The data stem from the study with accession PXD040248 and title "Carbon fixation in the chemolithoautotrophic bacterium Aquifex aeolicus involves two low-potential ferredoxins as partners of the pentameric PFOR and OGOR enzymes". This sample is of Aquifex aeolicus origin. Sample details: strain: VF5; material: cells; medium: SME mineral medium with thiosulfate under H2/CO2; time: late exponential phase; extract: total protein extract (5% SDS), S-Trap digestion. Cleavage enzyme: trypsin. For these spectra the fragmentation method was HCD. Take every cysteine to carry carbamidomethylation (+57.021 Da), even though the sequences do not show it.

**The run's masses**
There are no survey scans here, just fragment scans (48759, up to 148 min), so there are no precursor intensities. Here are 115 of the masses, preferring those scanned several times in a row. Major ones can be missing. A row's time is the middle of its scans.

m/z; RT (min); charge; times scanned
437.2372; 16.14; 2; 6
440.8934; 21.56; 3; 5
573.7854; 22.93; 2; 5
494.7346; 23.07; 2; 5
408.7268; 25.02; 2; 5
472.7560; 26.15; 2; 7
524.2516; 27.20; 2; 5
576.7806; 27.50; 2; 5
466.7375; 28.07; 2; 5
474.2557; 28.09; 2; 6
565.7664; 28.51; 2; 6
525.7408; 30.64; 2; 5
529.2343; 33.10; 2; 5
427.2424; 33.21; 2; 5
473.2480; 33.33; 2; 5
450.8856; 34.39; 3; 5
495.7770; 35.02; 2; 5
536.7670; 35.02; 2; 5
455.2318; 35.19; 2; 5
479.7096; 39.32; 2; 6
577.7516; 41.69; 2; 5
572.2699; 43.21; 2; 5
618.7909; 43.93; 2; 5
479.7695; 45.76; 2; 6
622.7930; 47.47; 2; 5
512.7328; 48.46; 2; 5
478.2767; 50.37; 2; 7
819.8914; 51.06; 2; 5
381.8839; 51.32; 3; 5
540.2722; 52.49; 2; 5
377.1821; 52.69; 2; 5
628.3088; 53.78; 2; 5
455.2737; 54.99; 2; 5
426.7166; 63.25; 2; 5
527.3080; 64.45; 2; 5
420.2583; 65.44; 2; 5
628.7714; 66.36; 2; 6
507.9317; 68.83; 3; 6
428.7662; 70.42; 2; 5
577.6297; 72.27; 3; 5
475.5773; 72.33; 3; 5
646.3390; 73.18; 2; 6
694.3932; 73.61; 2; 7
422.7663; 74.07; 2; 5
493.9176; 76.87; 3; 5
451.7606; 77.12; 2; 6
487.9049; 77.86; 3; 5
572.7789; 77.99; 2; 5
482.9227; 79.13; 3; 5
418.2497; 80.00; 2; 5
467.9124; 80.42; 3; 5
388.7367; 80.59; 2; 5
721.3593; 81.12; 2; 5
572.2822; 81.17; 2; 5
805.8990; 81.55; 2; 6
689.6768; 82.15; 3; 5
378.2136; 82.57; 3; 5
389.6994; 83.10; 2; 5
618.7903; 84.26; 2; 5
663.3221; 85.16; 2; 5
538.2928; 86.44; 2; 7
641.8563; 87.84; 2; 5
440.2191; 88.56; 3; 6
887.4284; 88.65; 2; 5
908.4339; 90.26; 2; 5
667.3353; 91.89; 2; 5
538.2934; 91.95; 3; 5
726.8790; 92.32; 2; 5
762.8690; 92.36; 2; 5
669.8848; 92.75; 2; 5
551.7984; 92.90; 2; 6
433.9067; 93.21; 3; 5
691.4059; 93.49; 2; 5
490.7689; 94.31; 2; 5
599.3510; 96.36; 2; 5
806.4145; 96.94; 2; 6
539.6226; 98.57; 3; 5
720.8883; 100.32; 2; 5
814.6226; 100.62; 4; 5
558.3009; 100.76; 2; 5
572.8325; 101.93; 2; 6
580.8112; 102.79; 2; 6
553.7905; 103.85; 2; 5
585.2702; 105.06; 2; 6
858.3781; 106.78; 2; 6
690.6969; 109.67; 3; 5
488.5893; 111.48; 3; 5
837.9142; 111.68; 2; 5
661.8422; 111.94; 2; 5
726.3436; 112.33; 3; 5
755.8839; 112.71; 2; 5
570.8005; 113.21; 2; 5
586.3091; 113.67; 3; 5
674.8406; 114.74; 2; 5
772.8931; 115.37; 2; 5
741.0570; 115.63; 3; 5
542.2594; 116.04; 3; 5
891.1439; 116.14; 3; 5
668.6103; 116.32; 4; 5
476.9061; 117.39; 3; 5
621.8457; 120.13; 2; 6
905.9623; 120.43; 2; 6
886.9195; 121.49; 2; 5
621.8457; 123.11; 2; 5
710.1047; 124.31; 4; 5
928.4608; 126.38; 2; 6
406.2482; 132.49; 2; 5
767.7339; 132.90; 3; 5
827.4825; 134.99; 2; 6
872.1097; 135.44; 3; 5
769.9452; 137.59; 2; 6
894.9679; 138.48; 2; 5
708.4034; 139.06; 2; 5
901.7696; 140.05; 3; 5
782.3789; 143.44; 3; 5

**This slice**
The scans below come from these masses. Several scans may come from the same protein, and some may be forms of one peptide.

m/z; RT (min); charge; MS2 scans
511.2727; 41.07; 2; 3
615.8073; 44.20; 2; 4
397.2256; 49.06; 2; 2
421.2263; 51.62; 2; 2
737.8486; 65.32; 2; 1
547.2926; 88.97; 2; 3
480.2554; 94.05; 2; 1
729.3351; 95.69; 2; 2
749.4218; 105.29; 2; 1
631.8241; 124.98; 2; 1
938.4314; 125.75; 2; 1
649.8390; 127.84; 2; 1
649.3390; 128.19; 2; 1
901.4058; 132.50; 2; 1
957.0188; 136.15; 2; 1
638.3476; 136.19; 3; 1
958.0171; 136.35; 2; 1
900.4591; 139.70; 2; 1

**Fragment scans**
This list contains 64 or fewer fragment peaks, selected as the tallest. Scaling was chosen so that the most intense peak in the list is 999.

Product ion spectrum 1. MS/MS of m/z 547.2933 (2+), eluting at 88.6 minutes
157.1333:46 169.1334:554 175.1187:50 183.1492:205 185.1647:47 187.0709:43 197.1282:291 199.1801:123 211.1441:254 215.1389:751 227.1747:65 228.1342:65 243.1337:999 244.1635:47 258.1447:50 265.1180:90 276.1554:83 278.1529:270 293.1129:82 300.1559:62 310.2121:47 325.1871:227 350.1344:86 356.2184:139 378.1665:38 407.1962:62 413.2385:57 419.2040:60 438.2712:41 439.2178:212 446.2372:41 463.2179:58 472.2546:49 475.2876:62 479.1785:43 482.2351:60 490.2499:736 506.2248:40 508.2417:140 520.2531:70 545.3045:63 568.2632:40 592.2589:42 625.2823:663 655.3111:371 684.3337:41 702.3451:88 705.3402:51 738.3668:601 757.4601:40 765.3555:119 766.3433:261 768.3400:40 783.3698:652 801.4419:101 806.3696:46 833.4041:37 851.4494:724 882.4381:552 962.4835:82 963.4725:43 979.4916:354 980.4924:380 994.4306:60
Explained peaks:
mz,ion
276.1554,y2
439.2178,y3
568.2632,y4
625.2823,y5
738.3668,y6
851.4494,y7
980.4924,y8
243.1337,b2
356.2184,b3
258.1447,y2-H2O
962.4835,y8-H2O
963.4725,y8-NH3
482.2351,y8-NH3++
215.1389,a2
187.0709,internal GE
199.1801,internal IL-CO
227.1747,internal IL
265.1180,internal EY-CO
293.1129,internal EY
300.1559,internal LGE
350.1344,internal GEY
413.2385,internal EILG
463.2179,internal LGEY
479.1785,internal GEYE
Best match: LEILGEYEK
Confidence in the match: confident, 99%
From: PLD phosphodiesterase domain-containing protein (aq_1852, O67704)
Likely interfering peptide: LPVQFTEMK, charge 2, m/z 546.79; its peaks: b2 211.1441, y2 278.1529, b3 310.2121, y3 407.1962, b4 438.2712, y4 508.2417, y5 655.3111, y6 783.3698, y7 882.4381, y8 979.4916

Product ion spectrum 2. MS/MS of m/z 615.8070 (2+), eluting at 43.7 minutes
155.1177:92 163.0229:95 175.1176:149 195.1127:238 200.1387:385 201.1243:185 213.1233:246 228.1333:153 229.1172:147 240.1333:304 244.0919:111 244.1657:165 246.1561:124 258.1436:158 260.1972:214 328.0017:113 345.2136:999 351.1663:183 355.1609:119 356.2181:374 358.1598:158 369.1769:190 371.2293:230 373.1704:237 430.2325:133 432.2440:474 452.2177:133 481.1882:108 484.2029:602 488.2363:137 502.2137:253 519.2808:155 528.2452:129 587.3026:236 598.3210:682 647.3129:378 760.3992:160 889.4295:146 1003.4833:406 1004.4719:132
Explained peaks:
mz,ion
175.1176,y1
647.3129,y5
760.3992,y6
889.4295,y7
1003.4833,y8
228.1333,b2
528.2452,y4-H2O
200.1387,a2
Best match: NLNEITEQNR
Confidence in the match: confident, 99%
From: Mce/MlaD domain-containing protein (aq_494, O66784)

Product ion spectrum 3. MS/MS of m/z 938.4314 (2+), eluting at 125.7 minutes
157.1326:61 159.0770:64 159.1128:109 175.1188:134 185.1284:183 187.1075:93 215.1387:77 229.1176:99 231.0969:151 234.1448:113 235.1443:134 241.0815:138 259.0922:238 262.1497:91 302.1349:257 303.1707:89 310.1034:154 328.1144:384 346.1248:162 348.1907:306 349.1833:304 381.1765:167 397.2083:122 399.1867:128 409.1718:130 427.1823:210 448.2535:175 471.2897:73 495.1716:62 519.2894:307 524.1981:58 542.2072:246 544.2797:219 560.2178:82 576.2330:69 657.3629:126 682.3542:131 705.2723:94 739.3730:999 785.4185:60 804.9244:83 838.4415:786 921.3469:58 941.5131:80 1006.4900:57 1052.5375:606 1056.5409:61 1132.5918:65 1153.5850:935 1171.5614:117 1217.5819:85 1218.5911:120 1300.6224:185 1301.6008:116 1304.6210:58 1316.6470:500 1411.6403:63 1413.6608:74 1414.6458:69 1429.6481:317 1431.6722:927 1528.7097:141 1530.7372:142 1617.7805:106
Explained peaks:
mz,ion
175.1188,y1
262.1497,y2
349.1833,y3
448.2535,y4
519.2894,y5
682.3542,y6
739.3730,y7
838.4415,y8
1052.5375,y10
1153.5850,y11
1316.6470,y12
1431.6722,y13
1530.7372,y14
1617.7805,y15
259.0922,b2
346.1248,b3
560.2178,b5
1413.6608,y13-H2O
1414.6458,y13-NH3
241.0815,b2-H2O
328.1144,b3-H2O
427.1823,b4-H2O
542.2072,b5-H2O
705.2723,b6-H2O
921.3469,b8-H2O
231.0969,a2
159.1128,internal SV-CO
187.1075,internal SV
302.1349,internal SVD
495.1716,internal DYTD
Best match: EESVDYTDVVGYAVSSR
Confidence in the match: confident, 99%
From: PLD phosphodiesterase domain-containing protein (aq_1852, O67704)

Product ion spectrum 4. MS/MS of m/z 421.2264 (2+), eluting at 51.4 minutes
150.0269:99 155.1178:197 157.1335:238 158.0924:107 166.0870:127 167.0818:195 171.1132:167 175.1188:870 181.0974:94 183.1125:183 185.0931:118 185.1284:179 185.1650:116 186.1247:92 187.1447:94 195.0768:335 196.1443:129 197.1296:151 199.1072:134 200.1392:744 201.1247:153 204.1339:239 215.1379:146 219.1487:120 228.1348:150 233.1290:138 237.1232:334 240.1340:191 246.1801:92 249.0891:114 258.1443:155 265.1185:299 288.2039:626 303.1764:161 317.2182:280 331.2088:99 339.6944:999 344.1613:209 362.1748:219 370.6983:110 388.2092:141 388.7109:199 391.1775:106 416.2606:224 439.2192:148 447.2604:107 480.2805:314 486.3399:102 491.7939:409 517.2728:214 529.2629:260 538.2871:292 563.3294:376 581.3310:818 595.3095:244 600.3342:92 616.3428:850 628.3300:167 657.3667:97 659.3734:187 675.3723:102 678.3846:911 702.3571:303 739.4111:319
Explained peaks:
mz,ion
204.1339,y2
317.2182,y3
480.2805,y4
581.3310,y5
678.3846,y6
339.6944,y6++
362.1748,b3
186.1247,y2-H2O
344.1613,b3-H2O
233.1290,a2
Best match: YPTYLGK
Confidence in the match: confident, 99%
From: PLD phosphodiesterase domain-containing protein (aq_1852, O67704)

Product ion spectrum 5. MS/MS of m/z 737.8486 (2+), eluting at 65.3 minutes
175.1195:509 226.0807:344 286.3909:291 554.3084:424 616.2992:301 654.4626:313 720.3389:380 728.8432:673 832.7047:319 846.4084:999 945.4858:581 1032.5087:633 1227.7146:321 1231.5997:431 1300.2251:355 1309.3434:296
Explained peaks:
mz,ion
175.1195,y1
554.3084,y4
846.4084,y6
945.4858,y7
1032.5087,y8
1231.5997,y10
616.2992,y10++
226.0807,b2-H2O
728.8432,precursor-H2O++
Best match: QDAQSVYEHLER
Confidence in the match: confident, 99%
From: PLD phosphodiesterase domain-containing protein (aq_1852, O67704)

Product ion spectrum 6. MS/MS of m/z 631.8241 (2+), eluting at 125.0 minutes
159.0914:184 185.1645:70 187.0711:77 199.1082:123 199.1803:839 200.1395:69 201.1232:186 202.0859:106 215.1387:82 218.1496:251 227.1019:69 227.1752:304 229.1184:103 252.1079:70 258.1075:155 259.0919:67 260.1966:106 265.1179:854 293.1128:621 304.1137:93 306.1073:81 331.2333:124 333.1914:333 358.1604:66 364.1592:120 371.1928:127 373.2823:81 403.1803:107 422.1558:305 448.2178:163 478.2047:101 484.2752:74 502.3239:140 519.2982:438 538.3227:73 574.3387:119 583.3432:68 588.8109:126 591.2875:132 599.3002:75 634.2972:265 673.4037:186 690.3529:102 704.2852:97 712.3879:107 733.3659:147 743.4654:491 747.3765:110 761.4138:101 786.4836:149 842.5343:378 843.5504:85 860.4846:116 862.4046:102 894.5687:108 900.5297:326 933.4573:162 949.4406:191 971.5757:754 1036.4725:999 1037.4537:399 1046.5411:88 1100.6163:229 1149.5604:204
Explained peaks:
mz,ion
333.1914,y2
448.2178,y3
634.2972,y4
733.3659,y5
862.4046,y6
949.4406,y7
1036.4725,y8
1149.5604,y9
227.1752,b2
199.1803,a2
304.1137,internal SSE
403.1803,internal SSEV
159.0914,immonium W
Best match: ILSSEVWDWK
Confidence in the match: confident, 99%
From: PLD phosphodiesterase domain-containing protein (aq_1852, O67704)
Likely interfering peptide: YEEVLQELIK, charge 2, m/z 632.35; its peaks: y2 260.1966, b2 293.1128, y3 373.2823, b3 422.1558, y4 502.3239, y6 743.4654, y7 842.5343, y8 971.5757, y9 1100.6163

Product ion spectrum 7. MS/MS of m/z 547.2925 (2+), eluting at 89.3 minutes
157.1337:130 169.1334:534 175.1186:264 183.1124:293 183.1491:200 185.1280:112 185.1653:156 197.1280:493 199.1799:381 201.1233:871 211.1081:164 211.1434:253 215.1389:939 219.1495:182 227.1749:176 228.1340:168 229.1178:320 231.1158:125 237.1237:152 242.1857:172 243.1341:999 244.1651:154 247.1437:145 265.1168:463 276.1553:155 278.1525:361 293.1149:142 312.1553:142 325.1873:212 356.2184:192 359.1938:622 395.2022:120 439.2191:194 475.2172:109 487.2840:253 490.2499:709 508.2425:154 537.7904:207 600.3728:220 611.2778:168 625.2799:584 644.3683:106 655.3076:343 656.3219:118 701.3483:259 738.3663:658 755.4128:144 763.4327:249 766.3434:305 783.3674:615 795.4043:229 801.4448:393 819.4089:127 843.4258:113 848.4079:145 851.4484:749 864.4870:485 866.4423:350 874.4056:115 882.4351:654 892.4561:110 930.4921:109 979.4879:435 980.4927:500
Same precursor as scan 1. The peaks in common include scan 1's b2, b3, y2, y3, y5, y6, y7 and y8.
Explained peaks:
mz,ion
276.1553,y2
439.2191,y3
625.2799,y5
738.3663,y6
851.4484,y7
980.4927,y8
243.1341,b2
356.2184,b3
215.1389,a2
Best match: LEILGEYEK
Confidence in the match: confident, 99%
From: PLD phosphodiesterase domain-containing protein (aq_1852, O67704)

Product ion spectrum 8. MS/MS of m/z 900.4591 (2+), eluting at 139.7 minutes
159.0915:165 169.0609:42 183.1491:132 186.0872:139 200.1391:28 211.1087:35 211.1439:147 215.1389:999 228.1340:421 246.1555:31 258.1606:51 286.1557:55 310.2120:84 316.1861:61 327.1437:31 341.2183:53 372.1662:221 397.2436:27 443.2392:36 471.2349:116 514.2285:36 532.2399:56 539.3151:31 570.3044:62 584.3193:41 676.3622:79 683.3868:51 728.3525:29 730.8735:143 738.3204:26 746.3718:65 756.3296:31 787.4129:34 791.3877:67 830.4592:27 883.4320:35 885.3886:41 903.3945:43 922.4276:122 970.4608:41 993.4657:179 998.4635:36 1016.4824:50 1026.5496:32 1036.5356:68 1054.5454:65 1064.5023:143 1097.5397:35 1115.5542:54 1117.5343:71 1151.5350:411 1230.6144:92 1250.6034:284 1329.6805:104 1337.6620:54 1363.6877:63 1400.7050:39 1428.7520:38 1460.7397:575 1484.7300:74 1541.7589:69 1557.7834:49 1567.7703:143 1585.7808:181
Explained peaks: -
Best match: no peptide assigned
A peptide near this m/z would explain some peaks: LNIPIVSAAMDTVTEAR, charge 2, m/z 900.98; its peaks: b2 228.1340, y2 246.1555, b3 341.2183, y6 676.3622, y7 791.3877, y8 922.4276, y9 993.4657, y10 1064.5023, y11 1151.5350, y12 1250.6034, y13 1363.6877, y14 1460.7397

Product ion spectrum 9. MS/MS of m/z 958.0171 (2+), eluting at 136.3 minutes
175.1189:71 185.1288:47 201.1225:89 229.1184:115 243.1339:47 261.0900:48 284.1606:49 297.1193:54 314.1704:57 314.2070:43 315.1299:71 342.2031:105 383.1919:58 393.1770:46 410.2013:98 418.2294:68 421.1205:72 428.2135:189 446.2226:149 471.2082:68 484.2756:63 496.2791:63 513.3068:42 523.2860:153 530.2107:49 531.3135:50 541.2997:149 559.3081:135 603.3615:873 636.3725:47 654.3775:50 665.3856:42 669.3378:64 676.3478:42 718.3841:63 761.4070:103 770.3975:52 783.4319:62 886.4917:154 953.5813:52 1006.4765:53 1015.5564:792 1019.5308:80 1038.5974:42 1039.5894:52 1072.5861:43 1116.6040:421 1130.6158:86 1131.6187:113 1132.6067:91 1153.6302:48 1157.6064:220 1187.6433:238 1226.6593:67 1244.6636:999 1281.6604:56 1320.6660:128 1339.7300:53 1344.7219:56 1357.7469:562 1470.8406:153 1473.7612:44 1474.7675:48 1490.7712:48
Explained peaks: -
Best match: no confident match

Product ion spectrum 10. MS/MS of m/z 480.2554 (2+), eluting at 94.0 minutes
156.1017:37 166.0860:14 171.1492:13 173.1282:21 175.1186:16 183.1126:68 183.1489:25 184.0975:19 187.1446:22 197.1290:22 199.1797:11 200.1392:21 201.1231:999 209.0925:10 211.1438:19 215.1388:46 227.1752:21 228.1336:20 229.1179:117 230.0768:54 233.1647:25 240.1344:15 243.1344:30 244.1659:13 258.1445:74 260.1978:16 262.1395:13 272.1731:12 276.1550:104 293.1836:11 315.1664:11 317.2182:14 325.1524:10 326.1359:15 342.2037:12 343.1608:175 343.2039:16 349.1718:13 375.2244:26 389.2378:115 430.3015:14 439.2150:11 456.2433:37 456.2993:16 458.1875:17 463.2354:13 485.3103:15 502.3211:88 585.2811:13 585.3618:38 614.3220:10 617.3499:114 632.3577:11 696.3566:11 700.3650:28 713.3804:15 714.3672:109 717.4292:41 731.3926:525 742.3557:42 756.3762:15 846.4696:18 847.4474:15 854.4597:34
Explained peaks:
mz,ion
276.1550,y3
375.2244,y4
617.3499,y6
731.3926,y7
229.1179,b2
343.1608,b3
456.2433,b4
585.2811,b5
258.1445,y3-H2O
713.3804,y7-H2O
714.3672,y7-NH3
325.1524,b3-H2O
326.1359,b3-NH3
439.2150,b4-NH3
201.1231,a2
315.1664,a3
200.1392,internal NL-CO
215.1388,internal LE-CO
228.1336,internal NL
243.1344,internal LE
342.2037,internal LEV
Best match: EVNLEVVSA
Confidence in the match: probable, 95%
From: Protein translocase subunit SecF (secF, O67536)

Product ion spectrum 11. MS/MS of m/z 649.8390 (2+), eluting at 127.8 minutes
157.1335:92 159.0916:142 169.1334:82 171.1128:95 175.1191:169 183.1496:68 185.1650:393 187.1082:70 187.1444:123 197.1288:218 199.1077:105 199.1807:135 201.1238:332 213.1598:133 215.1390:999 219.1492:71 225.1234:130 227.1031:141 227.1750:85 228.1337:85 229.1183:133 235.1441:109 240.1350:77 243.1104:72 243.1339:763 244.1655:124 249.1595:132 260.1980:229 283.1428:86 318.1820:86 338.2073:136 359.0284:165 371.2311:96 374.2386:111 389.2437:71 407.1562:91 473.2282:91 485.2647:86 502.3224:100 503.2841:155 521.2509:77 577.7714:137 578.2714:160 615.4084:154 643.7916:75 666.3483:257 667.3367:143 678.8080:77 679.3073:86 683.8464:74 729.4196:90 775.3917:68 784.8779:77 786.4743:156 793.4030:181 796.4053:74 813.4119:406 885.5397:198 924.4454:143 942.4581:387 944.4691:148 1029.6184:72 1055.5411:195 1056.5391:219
Explained peaks:
mz,ion
260.1980,y2
374.2386,y3
503.2841,y4
666.3483,y5
813.4119,y6
942.4581,y7
1055.5411,y8
243.1339,b2
485.2647,b4
924.4454,b7
225.1234,b2-H2O
338.2073,b3-H2O
215.1390,a2
407.1562,internal YEN
1056.5391,y8 M+1
Best match: ELLEFYENLK as its M+1 isotope
Confidence in the match: confident, 99%
From: PLD phosphodiesterase domain-containing protein (aq_1852, O67704)

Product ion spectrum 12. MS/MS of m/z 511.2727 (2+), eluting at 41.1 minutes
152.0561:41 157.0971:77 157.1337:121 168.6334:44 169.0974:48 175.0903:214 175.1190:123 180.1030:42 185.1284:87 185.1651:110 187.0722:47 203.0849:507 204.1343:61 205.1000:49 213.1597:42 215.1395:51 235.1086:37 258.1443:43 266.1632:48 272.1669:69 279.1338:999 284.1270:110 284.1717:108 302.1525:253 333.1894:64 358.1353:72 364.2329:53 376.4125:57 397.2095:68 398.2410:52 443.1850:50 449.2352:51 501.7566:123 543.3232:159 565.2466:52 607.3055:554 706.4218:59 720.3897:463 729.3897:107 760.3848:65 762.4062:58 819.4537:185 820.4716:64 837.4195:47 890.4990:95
Explained peaks:
mz,ion
204.1343,y2
449.2352,y5
607.3055,y7
720.3897,y8
819.4537,y9
890.4990,y10
203.0849,b2
302.1525,b3
175.0903,a2
185.1651,internal VL-CO
213.1597,internal VL
Best match: MAVLGTTGSGK
Confidence in the match: confident, 99%
From: PLD phosphodiesterase domain-containing protein (aq_1852, O67704)

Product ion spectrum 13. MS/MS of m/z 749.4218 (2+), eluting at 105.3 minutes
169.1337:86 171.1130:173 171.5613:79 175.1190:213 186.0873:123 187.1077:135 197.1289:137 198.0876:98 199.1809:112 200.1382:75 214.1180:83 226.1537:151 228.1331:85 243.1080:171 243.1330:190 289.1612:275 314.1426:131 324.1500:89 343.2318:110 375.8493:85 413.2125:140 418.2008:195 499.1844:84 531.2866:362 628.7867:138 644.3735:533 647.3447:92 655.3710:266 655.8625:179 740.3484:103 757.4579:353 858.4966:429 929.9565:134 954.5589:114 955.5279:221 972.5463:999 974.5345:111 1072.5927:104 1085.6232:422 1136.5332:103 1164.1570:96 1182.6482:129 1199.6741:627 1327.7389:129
Explained peaks:
mz,ion
175.1190,y1
289.1612,y2
418.2008,y3
531.2866,y4
644.3735,y5
757.4579,y6
858.4966,y7
972.5463,y8
1085.6232,y9
1199.6741,y10
1327.7389,y11
171.1130,b2
413.2125,b4
955.5279,y8-NH3
1182.6482,y10-NH3
655.3710,y11-H2O++
655.8625,y11-NH3++
200.1382,internal NL-CO
228.1331,internal NL
243.1080,internal QN
243.1330,internal LE
Best match: VAQNLNTILLENR
Confidence in the match: confident, 99%
From: Mce/MlaD domain-containing protein (aq_494, O66784)

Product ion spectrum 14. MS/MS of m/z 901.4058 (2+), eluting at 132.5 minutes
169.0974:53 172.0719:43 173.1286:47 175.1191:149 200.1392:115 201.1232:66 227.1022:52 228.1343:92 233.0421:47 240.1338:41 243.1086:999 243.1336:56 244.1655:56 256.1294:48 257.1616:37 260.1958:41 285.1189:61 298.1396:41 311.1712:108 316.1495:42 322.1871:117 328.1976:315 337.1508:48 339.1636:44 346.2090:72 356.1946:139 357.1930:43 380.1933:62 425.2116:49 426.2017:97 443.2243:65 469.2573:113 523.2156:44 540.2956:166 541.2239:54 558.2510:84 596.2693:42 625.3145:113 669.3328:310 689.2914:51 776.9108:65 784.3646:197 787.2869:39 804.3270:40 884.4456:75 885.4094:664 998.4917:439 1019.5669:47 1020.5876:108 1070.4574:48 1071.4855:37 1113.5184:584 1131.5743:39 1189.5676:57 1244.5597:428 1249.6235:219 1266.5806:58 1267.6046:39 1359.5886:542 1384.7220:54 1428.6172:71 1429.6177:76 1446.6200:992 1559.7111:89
Explained peaks:
mz,ion
175.1191,y1
322.1871,y2
469.2573,y3
540.2956,y4
669.3328,y5
784.3646,y6
885.4094,y7
998.4917,y8
1113.5184,y9
1244.5597,y10
1359.5886,y11
1446.6200,y12
1559.7111,y13
243.1086,b3
356.1946,b4
443.2243,b5
558.2510,b6
689.2914,b7
804.3270,b8
1428.6172,y12-H2O
339.1636,b4-NH3
425.2116,b5-H2O
426.2017,b5-NH3
541.2239,b6-NH3
787.2869,b8-NH3
328.1976,a4
172.0719,internal GN
173.1286,internal LS-CO
200.1392,internal NL-CO
201.1232,internal LS
228.1343,internal NL
298.1396,internal LSD-H2O
316.1495,internal LSD
1429.6177,y12-H2O M+1
Best match: AGNLSDMDITDEAFFR
Confidence in the match: confident, 99%
From: PLD phosphodiesterase domain-containing protein (aq_1852, O67704)

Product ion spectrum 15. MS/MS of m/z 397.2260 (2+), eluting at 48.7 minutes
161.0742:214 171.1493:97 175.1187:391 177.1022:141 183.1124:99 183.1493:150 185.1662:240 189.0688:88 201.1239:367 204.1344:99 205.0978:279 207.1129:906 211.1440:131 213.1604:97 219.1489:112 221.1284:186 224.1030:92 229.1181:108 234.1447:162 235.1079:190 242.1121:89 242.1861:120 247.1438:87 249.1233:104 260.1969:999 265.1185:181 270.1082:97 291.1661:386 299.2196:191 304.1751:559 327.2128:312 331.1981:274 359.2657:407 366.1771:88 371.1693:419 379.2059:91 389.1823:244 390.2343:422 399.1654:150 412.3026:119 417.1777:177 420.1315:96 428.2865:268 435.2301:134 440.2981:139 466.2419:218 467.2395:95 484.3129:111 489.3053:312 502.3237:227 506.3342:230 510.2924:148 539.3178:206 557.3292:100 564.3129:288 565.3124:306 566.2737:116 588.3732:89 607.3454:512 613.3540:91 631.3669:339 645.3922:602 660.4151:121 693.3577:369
Explained peaks:
mz,ion
260.1969,y2
359.2657,y3
506.3342,y4
242.1861,y2-H2O
489.3053,y4-NH3
270.1082,b3-H2O
417.1777,b4-H2O
Best match: EGTFVIK
Confidence in the match: possible, 60%
Could also be: another sequence or form (possible, 40%)
From: Protein translocase subunit SecF (secF, O67536), if the peptide is right

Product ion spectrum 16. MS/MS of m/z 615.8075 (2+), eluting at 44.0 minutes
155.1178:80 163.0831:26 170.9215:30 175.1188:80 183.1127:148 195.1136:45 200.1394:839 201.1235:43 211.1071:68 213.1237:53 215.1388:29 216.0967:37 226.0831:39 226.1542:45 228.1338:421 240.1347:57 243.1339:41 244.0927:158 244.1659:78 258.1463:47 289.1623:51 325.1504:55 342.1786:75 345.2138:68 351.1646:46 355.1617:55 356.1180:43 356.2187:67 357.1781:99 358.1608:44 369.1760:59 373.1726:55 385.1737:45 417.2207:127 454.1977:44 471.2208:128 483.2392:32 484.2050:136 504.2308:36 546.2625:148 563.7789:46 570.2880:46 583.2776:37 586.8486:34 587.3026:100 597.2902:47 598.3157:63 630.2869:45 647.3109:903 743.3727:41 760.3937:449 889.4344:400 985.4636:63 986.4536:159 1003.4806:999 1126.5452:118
Same precursor as scan 2 and at about the same time. Shared peaks include that scan's b2, y1, y5, y6, y7 and y8.
Explained peaks:
mz,ion
175.1188,y1
289.1623,y2
417.2207,y3
546.2625,y4
647.3109,y5
760.3937,y6
889.4344,y7
1003.4806,y8
228.1338,b2
342.1786,b3
471.2208,b4
630.2869,y5-NH3
743.3727,y6-NH3
985.4636,y8-H2O
986.4536,y8-NH3
211.1071,b2-NH3
325.1504,b3-NH3
454.1977,b4-NH3
200.1394,a2
215.1388,internal IT
216.0967,internal NE-CO
226.0831,internal NE-H2O
243.1339,internal EI
244.0927,internal NE
357.1781,internal LNE
Best match: NLNEITEQNR
Confidence in the match: confident, 99%
From: Mce/MlaD domain-containing protein (aq_494, O66784)

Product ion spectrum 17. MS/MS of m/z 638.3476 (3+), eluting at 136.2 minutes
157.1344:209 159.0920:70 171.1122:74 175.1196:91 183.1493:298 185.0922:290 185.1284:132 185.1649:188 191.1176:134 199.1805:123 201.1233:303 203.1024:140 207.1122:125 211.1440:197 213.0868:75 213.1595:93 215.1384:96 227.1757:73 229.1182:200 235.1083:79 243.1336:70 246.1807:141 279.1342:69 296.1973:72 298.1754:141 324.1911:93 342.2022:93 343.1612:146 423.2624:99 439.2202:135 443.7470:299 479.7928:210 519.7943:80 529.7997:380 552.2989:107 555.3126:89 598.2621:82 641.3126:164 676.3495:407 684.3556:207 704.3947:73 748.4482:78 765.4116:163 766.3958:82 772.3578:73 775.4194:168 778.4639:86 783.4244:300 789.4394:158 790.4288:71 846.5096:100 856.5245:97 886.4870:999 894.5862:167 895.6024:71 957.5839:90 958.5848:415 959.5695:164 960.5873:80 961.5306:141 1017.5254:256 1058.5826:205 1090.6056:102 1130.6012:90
Explained peaks:
mz,ion
246.1807,y2
676.3495,y6
789.4394,y7
886.4870,y8
443.7470,y8++
1017.5254,y9
1130.6012,y10
229.1182,b2
342.2022,b3
684.3556,b6
783.4244,b7
324.1911,b3-H2O
423.2624,b4-H2O
552.2989,b5-H2O
765.4116,b7-H2O
766.3958,b7-NH3
201.1233,a2
298.1754,internal PIS
343.1612,internal VEN
641.3126,internal PISVED
Best match: EVIVENVLMPISVEDVK
Confidence in the match: confident, 99%
From: PLD phosphodiesterase domain-containing protein (aq_1852, O67704)

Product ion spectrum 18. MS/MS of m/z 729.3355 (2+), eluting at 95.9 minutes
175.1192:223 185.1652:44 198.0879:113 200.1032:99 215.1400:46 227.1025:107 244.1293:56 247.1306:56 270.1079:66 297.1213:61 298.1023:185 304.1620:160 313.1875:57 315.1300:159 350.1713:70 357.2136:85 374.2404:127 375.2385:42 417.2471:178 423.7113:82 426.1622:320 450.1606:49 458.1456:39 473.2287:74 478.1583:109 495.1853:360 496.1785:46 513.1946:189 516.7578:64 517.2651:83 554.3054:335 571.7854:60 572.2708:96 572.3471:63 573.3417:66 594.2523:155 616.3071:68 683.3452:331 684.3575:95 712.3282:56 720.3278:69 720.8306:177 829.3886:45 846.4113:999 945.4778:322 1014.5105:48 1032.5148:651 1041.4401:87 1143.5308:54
Against scan 5, the neutral mass is about 17.03 Da lighter. The peaks in common include scan 5's y1, y4, y6, y7, y8 and y10++.
Explained peaks:
mz,ion
175.1192,y1
304.1620,y2
417.2471,y3
554.3054,y4
683.3452,y5
846.4113,y6
423.7113,y6++
945.4778,y7
1032.5148,y8
516.7578,y8++
616.3071,y10++
298.1023,b3
426.1622,b4
513.1946,b5
1041.4401,b9
829.3886,y6-NH3
1014.5105,y8-H2O
1143.5308,y9-NH3
571.7854,y9-H2O++
572.2708,y9-NH3++
495.1853,b5-H2O
594.2523,b6-H2O
270.1079,a3
720.3278,precursor-H2O++
720.8306,precursor-NH3++
200.1032,internal AQ
315.1300,internal DAQ
350.1713,internal SVY
Best match: (pyro)-QDAQSVYEHLER
Confidence in the match: confident, 99%
From: PLD phosphodiesterase domain-containing protein (aq_1852, O67704)

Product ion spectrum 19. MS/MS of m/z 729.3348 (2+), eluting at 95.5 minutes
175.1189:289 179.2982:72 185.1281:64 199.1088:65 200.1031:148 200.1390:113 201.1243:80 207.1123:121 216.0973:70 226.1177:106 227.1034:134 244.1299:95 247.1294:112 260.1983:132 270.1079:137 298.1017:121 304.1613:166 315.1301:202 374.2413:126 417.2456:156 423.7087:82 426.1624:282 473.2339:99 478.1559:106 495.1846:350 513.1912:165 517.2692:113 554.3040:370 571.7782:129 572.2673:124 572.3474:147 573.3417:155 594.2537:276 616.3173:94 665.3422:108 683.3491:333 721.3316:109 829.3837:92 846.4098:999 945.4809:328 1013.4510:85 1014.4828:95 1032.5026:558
Same precursor as scan 18 and at about the same time. Recurring here: that scan's y2, y3, y4, y5, y6, y6++, y7 and y8.
Explained peaks:
mz,ion
175.1189,y1
304.1613,y2
417.2456,y3
554.3040,y4
683.3491,y5
846.4098,y6
423.7087,y6++
945.4809,y7
1032.5026,y8
298.1017,b3
426.1624,b4
513.1912,b5
665.3422,y5-H2O
829.3837,y6-NH3
571.7782,y9-H2O++
572.2673,y9-NH3++
495.1846,b5-H2O
594.2537,b6-H2O
270.1079,a3
200.1031,internal AQ
216.0973,internal QS
315.1301,internal DAQ
Best match: (pyro)-QDAQSVYEHLER
Confidence in the match: confident, 99%
From: PLD phosphodiesterase domain-containing protein (aq_1852, O67704)

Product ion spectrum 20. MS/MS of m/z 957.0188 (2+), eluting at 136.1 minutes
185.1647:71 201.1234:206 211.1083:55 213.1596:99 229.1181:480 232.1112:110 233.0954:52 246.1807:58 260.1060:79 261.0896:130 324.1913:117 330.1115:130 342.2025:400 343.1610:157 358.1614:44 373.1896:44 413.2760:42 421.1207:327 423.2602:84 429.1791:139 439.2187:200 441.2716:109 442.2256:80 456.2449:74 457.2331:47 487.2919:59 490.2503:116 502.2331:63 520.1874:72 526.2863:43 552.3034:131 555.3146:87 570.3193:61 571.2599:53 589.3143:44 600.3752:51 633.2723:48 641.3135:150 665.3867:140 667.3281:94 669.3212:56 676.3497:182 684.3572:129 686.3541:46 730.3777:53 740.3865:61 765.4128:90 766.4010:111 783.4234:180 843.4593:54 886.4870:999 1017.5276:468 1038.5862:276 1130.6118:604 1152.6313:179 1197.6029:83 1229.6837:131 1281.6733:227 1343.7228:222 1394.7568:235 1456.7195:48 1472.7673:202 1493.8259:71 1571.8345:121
The same neutral mass as scan 17, in a different charge state and at about the same time. Recurring here: scan 17's b3, b6, b7, y2, y6, y8, y9 and y10.
Explained peaks:
mz,ion
246.1807,y2
490.2503,y4
589.3143,y5
676.3497,y6
886.4870,y8
1017.5276,y9
1130.6118,y10
1229.6837,y11
1343.7228,y12
1472.7673,y13
1571.8345,y14
229.1181,b2
342.2025,b3
441.2716,b4
684.3572,b6
783.4234,b7
211.1083,b2-H2O
324.1913,b3-H2O
423.2602,b4-H2O
552.3034,b5-H2O
667.3281,b6-NH3
765.4128,b7-H2O
766.4010,b7-NH3
201.1234,a2
413.2760,a4
185.1647,internal VI-CO
213.1596,internal VI
343.1610,internal VEN
456.2449,internal IVEN
526.2863,internal PISVE
641.3135,internal PISVED
Best match: EVIVENVLMPISVEDVK
Confidence in the match: confident, 99%
From: PLD phosphodiesterase domain-containing protein (aq_1852, O67704)
Likely interfering peptide: MECVLENPYILIYEK, charge 2, m/z 957.47; its peaks: b2 261.0896, b3 421.1207, y3 439.2187, b4 520.1874, b5 633.2723, y5 665.3867, y8 1038.5862, y9 1152.6313, y10 1281.6733, y11 1394.7568, y12 1493.8259

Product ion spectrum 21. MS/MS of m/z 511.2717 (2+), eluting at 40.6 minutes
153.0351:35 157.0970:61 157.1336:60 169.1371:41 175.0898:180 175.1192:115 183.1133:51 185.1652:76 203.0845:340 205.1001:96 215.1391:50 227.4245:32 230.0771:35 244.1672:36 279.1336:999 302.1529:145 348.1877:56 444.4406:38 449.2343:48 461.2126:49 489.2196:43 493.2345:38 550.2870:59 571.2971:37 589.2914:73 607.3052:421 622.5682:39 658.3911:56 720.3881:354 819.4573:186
The same precursor as scan 12 and at about the same time. The peaks in common include scan 12's b2, b3, y5, y7, y8 and y9.
Explained peaks:
mz,ion
348.1877,y4
449.2343,y5
550.2870,y6
607.3052,y7
720.3881,y8
819.4573,y9
203.0845,b2
302.1529,b3
589.2914,y7-H2O
175.0898,a2
Best match: MAVLGTTGSGK
Confidence in the match: confident, 99%
From: PLD phosphodiesterase domain-containing protein (aq_1852, O67704)

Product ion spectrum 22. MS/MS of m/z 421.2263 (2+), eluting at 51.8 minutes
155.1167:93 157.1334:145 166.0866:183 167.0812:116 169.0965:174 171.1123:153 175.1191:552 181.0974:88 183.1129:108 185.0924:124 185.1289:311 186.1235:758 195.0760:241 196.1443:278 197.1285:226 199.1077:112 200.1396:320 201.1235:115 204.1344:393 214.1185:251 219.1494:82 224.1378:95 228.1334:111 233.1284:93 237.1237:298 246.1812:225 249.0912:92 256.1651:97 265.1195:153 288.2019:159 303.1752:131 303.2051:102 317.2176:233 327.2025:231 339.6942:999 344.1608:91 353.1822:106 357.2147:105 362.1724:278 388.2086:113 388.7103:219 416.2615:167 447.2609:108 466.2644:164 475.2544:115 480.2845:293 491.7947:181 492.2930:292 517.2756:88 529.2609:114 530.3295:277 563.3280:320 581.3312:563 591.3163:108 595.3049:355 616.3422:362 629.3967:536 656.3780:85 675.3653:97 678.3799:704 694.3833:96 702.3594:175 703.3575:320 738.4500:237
Same precursor as scan 4 and at about the same time. Shared peaks include scan 4's b3, y2, y3, y4, y5, y6 and y6++.
Explained peaks:
mz,ion
204.1344,y2
317.2176,y3
480.2845,y4
581.3312,y5
678.3799,y6
339.6942,y6++
362.1724,b3
186.1235,y2-H2O
563.3280,y5-H2O
344.1608,b3-H2O
233.1284,a2
475.2544,internal PTYL
Best match: YPTYLGK
Confidence in the match: confident, 99%
From: PLD phosphodiesterase domain-containing protein (aq_1852, O67704)

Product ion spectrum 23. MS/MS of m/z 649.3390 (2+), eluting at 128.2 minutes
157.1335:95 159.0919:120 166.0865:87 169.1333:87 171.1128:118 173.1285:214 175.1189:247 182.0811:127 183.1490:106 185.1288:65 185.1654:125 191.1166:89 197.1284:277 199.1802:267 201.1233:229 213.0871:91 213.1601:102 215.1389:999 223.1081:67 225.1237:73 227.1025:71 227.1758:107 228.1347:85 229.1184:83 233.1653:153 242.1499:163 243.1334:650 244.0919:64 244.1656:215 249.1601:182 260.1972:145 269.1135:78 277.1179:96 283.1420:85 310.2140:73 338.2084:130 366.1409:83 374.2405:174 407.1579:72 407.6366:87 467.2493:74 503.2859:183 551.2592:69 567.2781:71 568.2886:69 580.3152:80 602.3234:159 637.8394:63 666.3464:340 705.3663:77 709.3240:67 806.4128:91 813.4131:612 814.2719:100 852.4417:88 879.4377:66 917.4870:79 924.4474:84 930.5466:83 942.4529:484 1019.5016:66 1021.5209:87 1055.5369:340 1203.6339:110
Explained peaks:
mz,ion
260.1972,y2
374.2405,y3
503.2859,y4
666.3464,y5
813.4131,y6
942.4529,y7
1055.5369,y8
243.1334,b2
924.4474,b7
225.1237,b2-H2O
338.2084,b3-H2O
467.2493,b4-H2O
215.1389,a2
199.1802,internal LL-CO
227.1758,internal LL
228.1347,internal NL
244.0919,internal EN
277.1179,internal EF
407.1579,internal YEN
Best match: ELLEFYENLK
Confidence in the match: confident, 99%
From: PLD phosphodiesterase domain-containing protein (aq_1852, O67704)

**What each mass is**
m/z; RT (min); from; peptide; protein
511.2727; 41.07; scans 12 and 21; MAVLGTTGSGK; PLD phosphodiesterase domain-containing protein (O67704)
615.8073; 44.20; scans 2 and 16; NLNEITEQNR; Mce/MlaD domain-containing protein (O66784)
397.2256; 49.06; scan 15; EGTFVIK (uncertain); secF, if the peptide is right
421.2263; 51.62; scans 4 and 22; YPTYLGK; PLD phosphodiesterase domain-containing protein (O67704)
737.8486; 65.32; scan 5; QDAQSVYEHLER; PLD phosphodiesterase domain-containing protein (O67704)
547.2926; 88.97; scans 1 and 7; LEILGEYEK; PLD phosphodiesterase domain-containing protein (O67704)
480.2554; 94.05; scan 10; EVNLEVVSA; secF
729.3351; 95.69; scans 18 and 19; (pyro)-QDAQSVYEHLER; PLD phosphodiesterase domain-containing protein (O67704)
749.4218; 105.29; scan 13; VAQNLNTILLENR; Mce/MlaD domain-containing protein (O66784)
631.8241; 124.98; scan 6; ILSSEVWDWK; PLD phosphodiesterase domain-containing protein (O67704)
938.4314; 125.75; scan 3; EESVDYTDVVGYAVSSR; PLD phosphodiesterase domain-containing protein (O67704)
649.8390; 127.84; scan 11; ELLEFYENLK as its M+1 isotope; PLD phosphodiesterase domain-containing protein (O67704)
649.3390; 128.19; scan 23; ELLEFYENLK; PLD phosphodiesterase domain-containing protein (O67704)
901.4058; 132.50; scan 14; AGNLSDMDITDEAFFR; PLD phosphodiesterase domain-containing protein (O67704)
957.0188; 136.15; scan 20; EVIVENVLMPISVEDVK; PLD phosphodiesterase domain-containing protein (O67704)
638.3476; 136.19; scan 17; EVIVENVLMPISVEDVK; PLD phosphodiesterase domain-containing protein (O67704)
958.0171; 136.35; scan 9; unknown; -
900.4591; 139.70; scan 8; unknown; -

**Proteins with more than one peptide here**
- Scans 1, 3, 4, 5, 6, 7, 11, 12, 14, 17, 18, 19, 20, 21, 22 and 23: 9 peptides of PLD phosphodiesterase domain-containing protein (aq_1852, O67704). These scans cover residues 55-70, 129-155, 203-212, 231-239, 282-288, 308-318, 351-367 and 427-438 of its 625 residues.
- Scans 2, 13 and 16: 2 peptides of Mce/MlaD domain-containing protein (aq_494, O66784). These scans cover residues 187-199 and 215-224 of its 253 residues.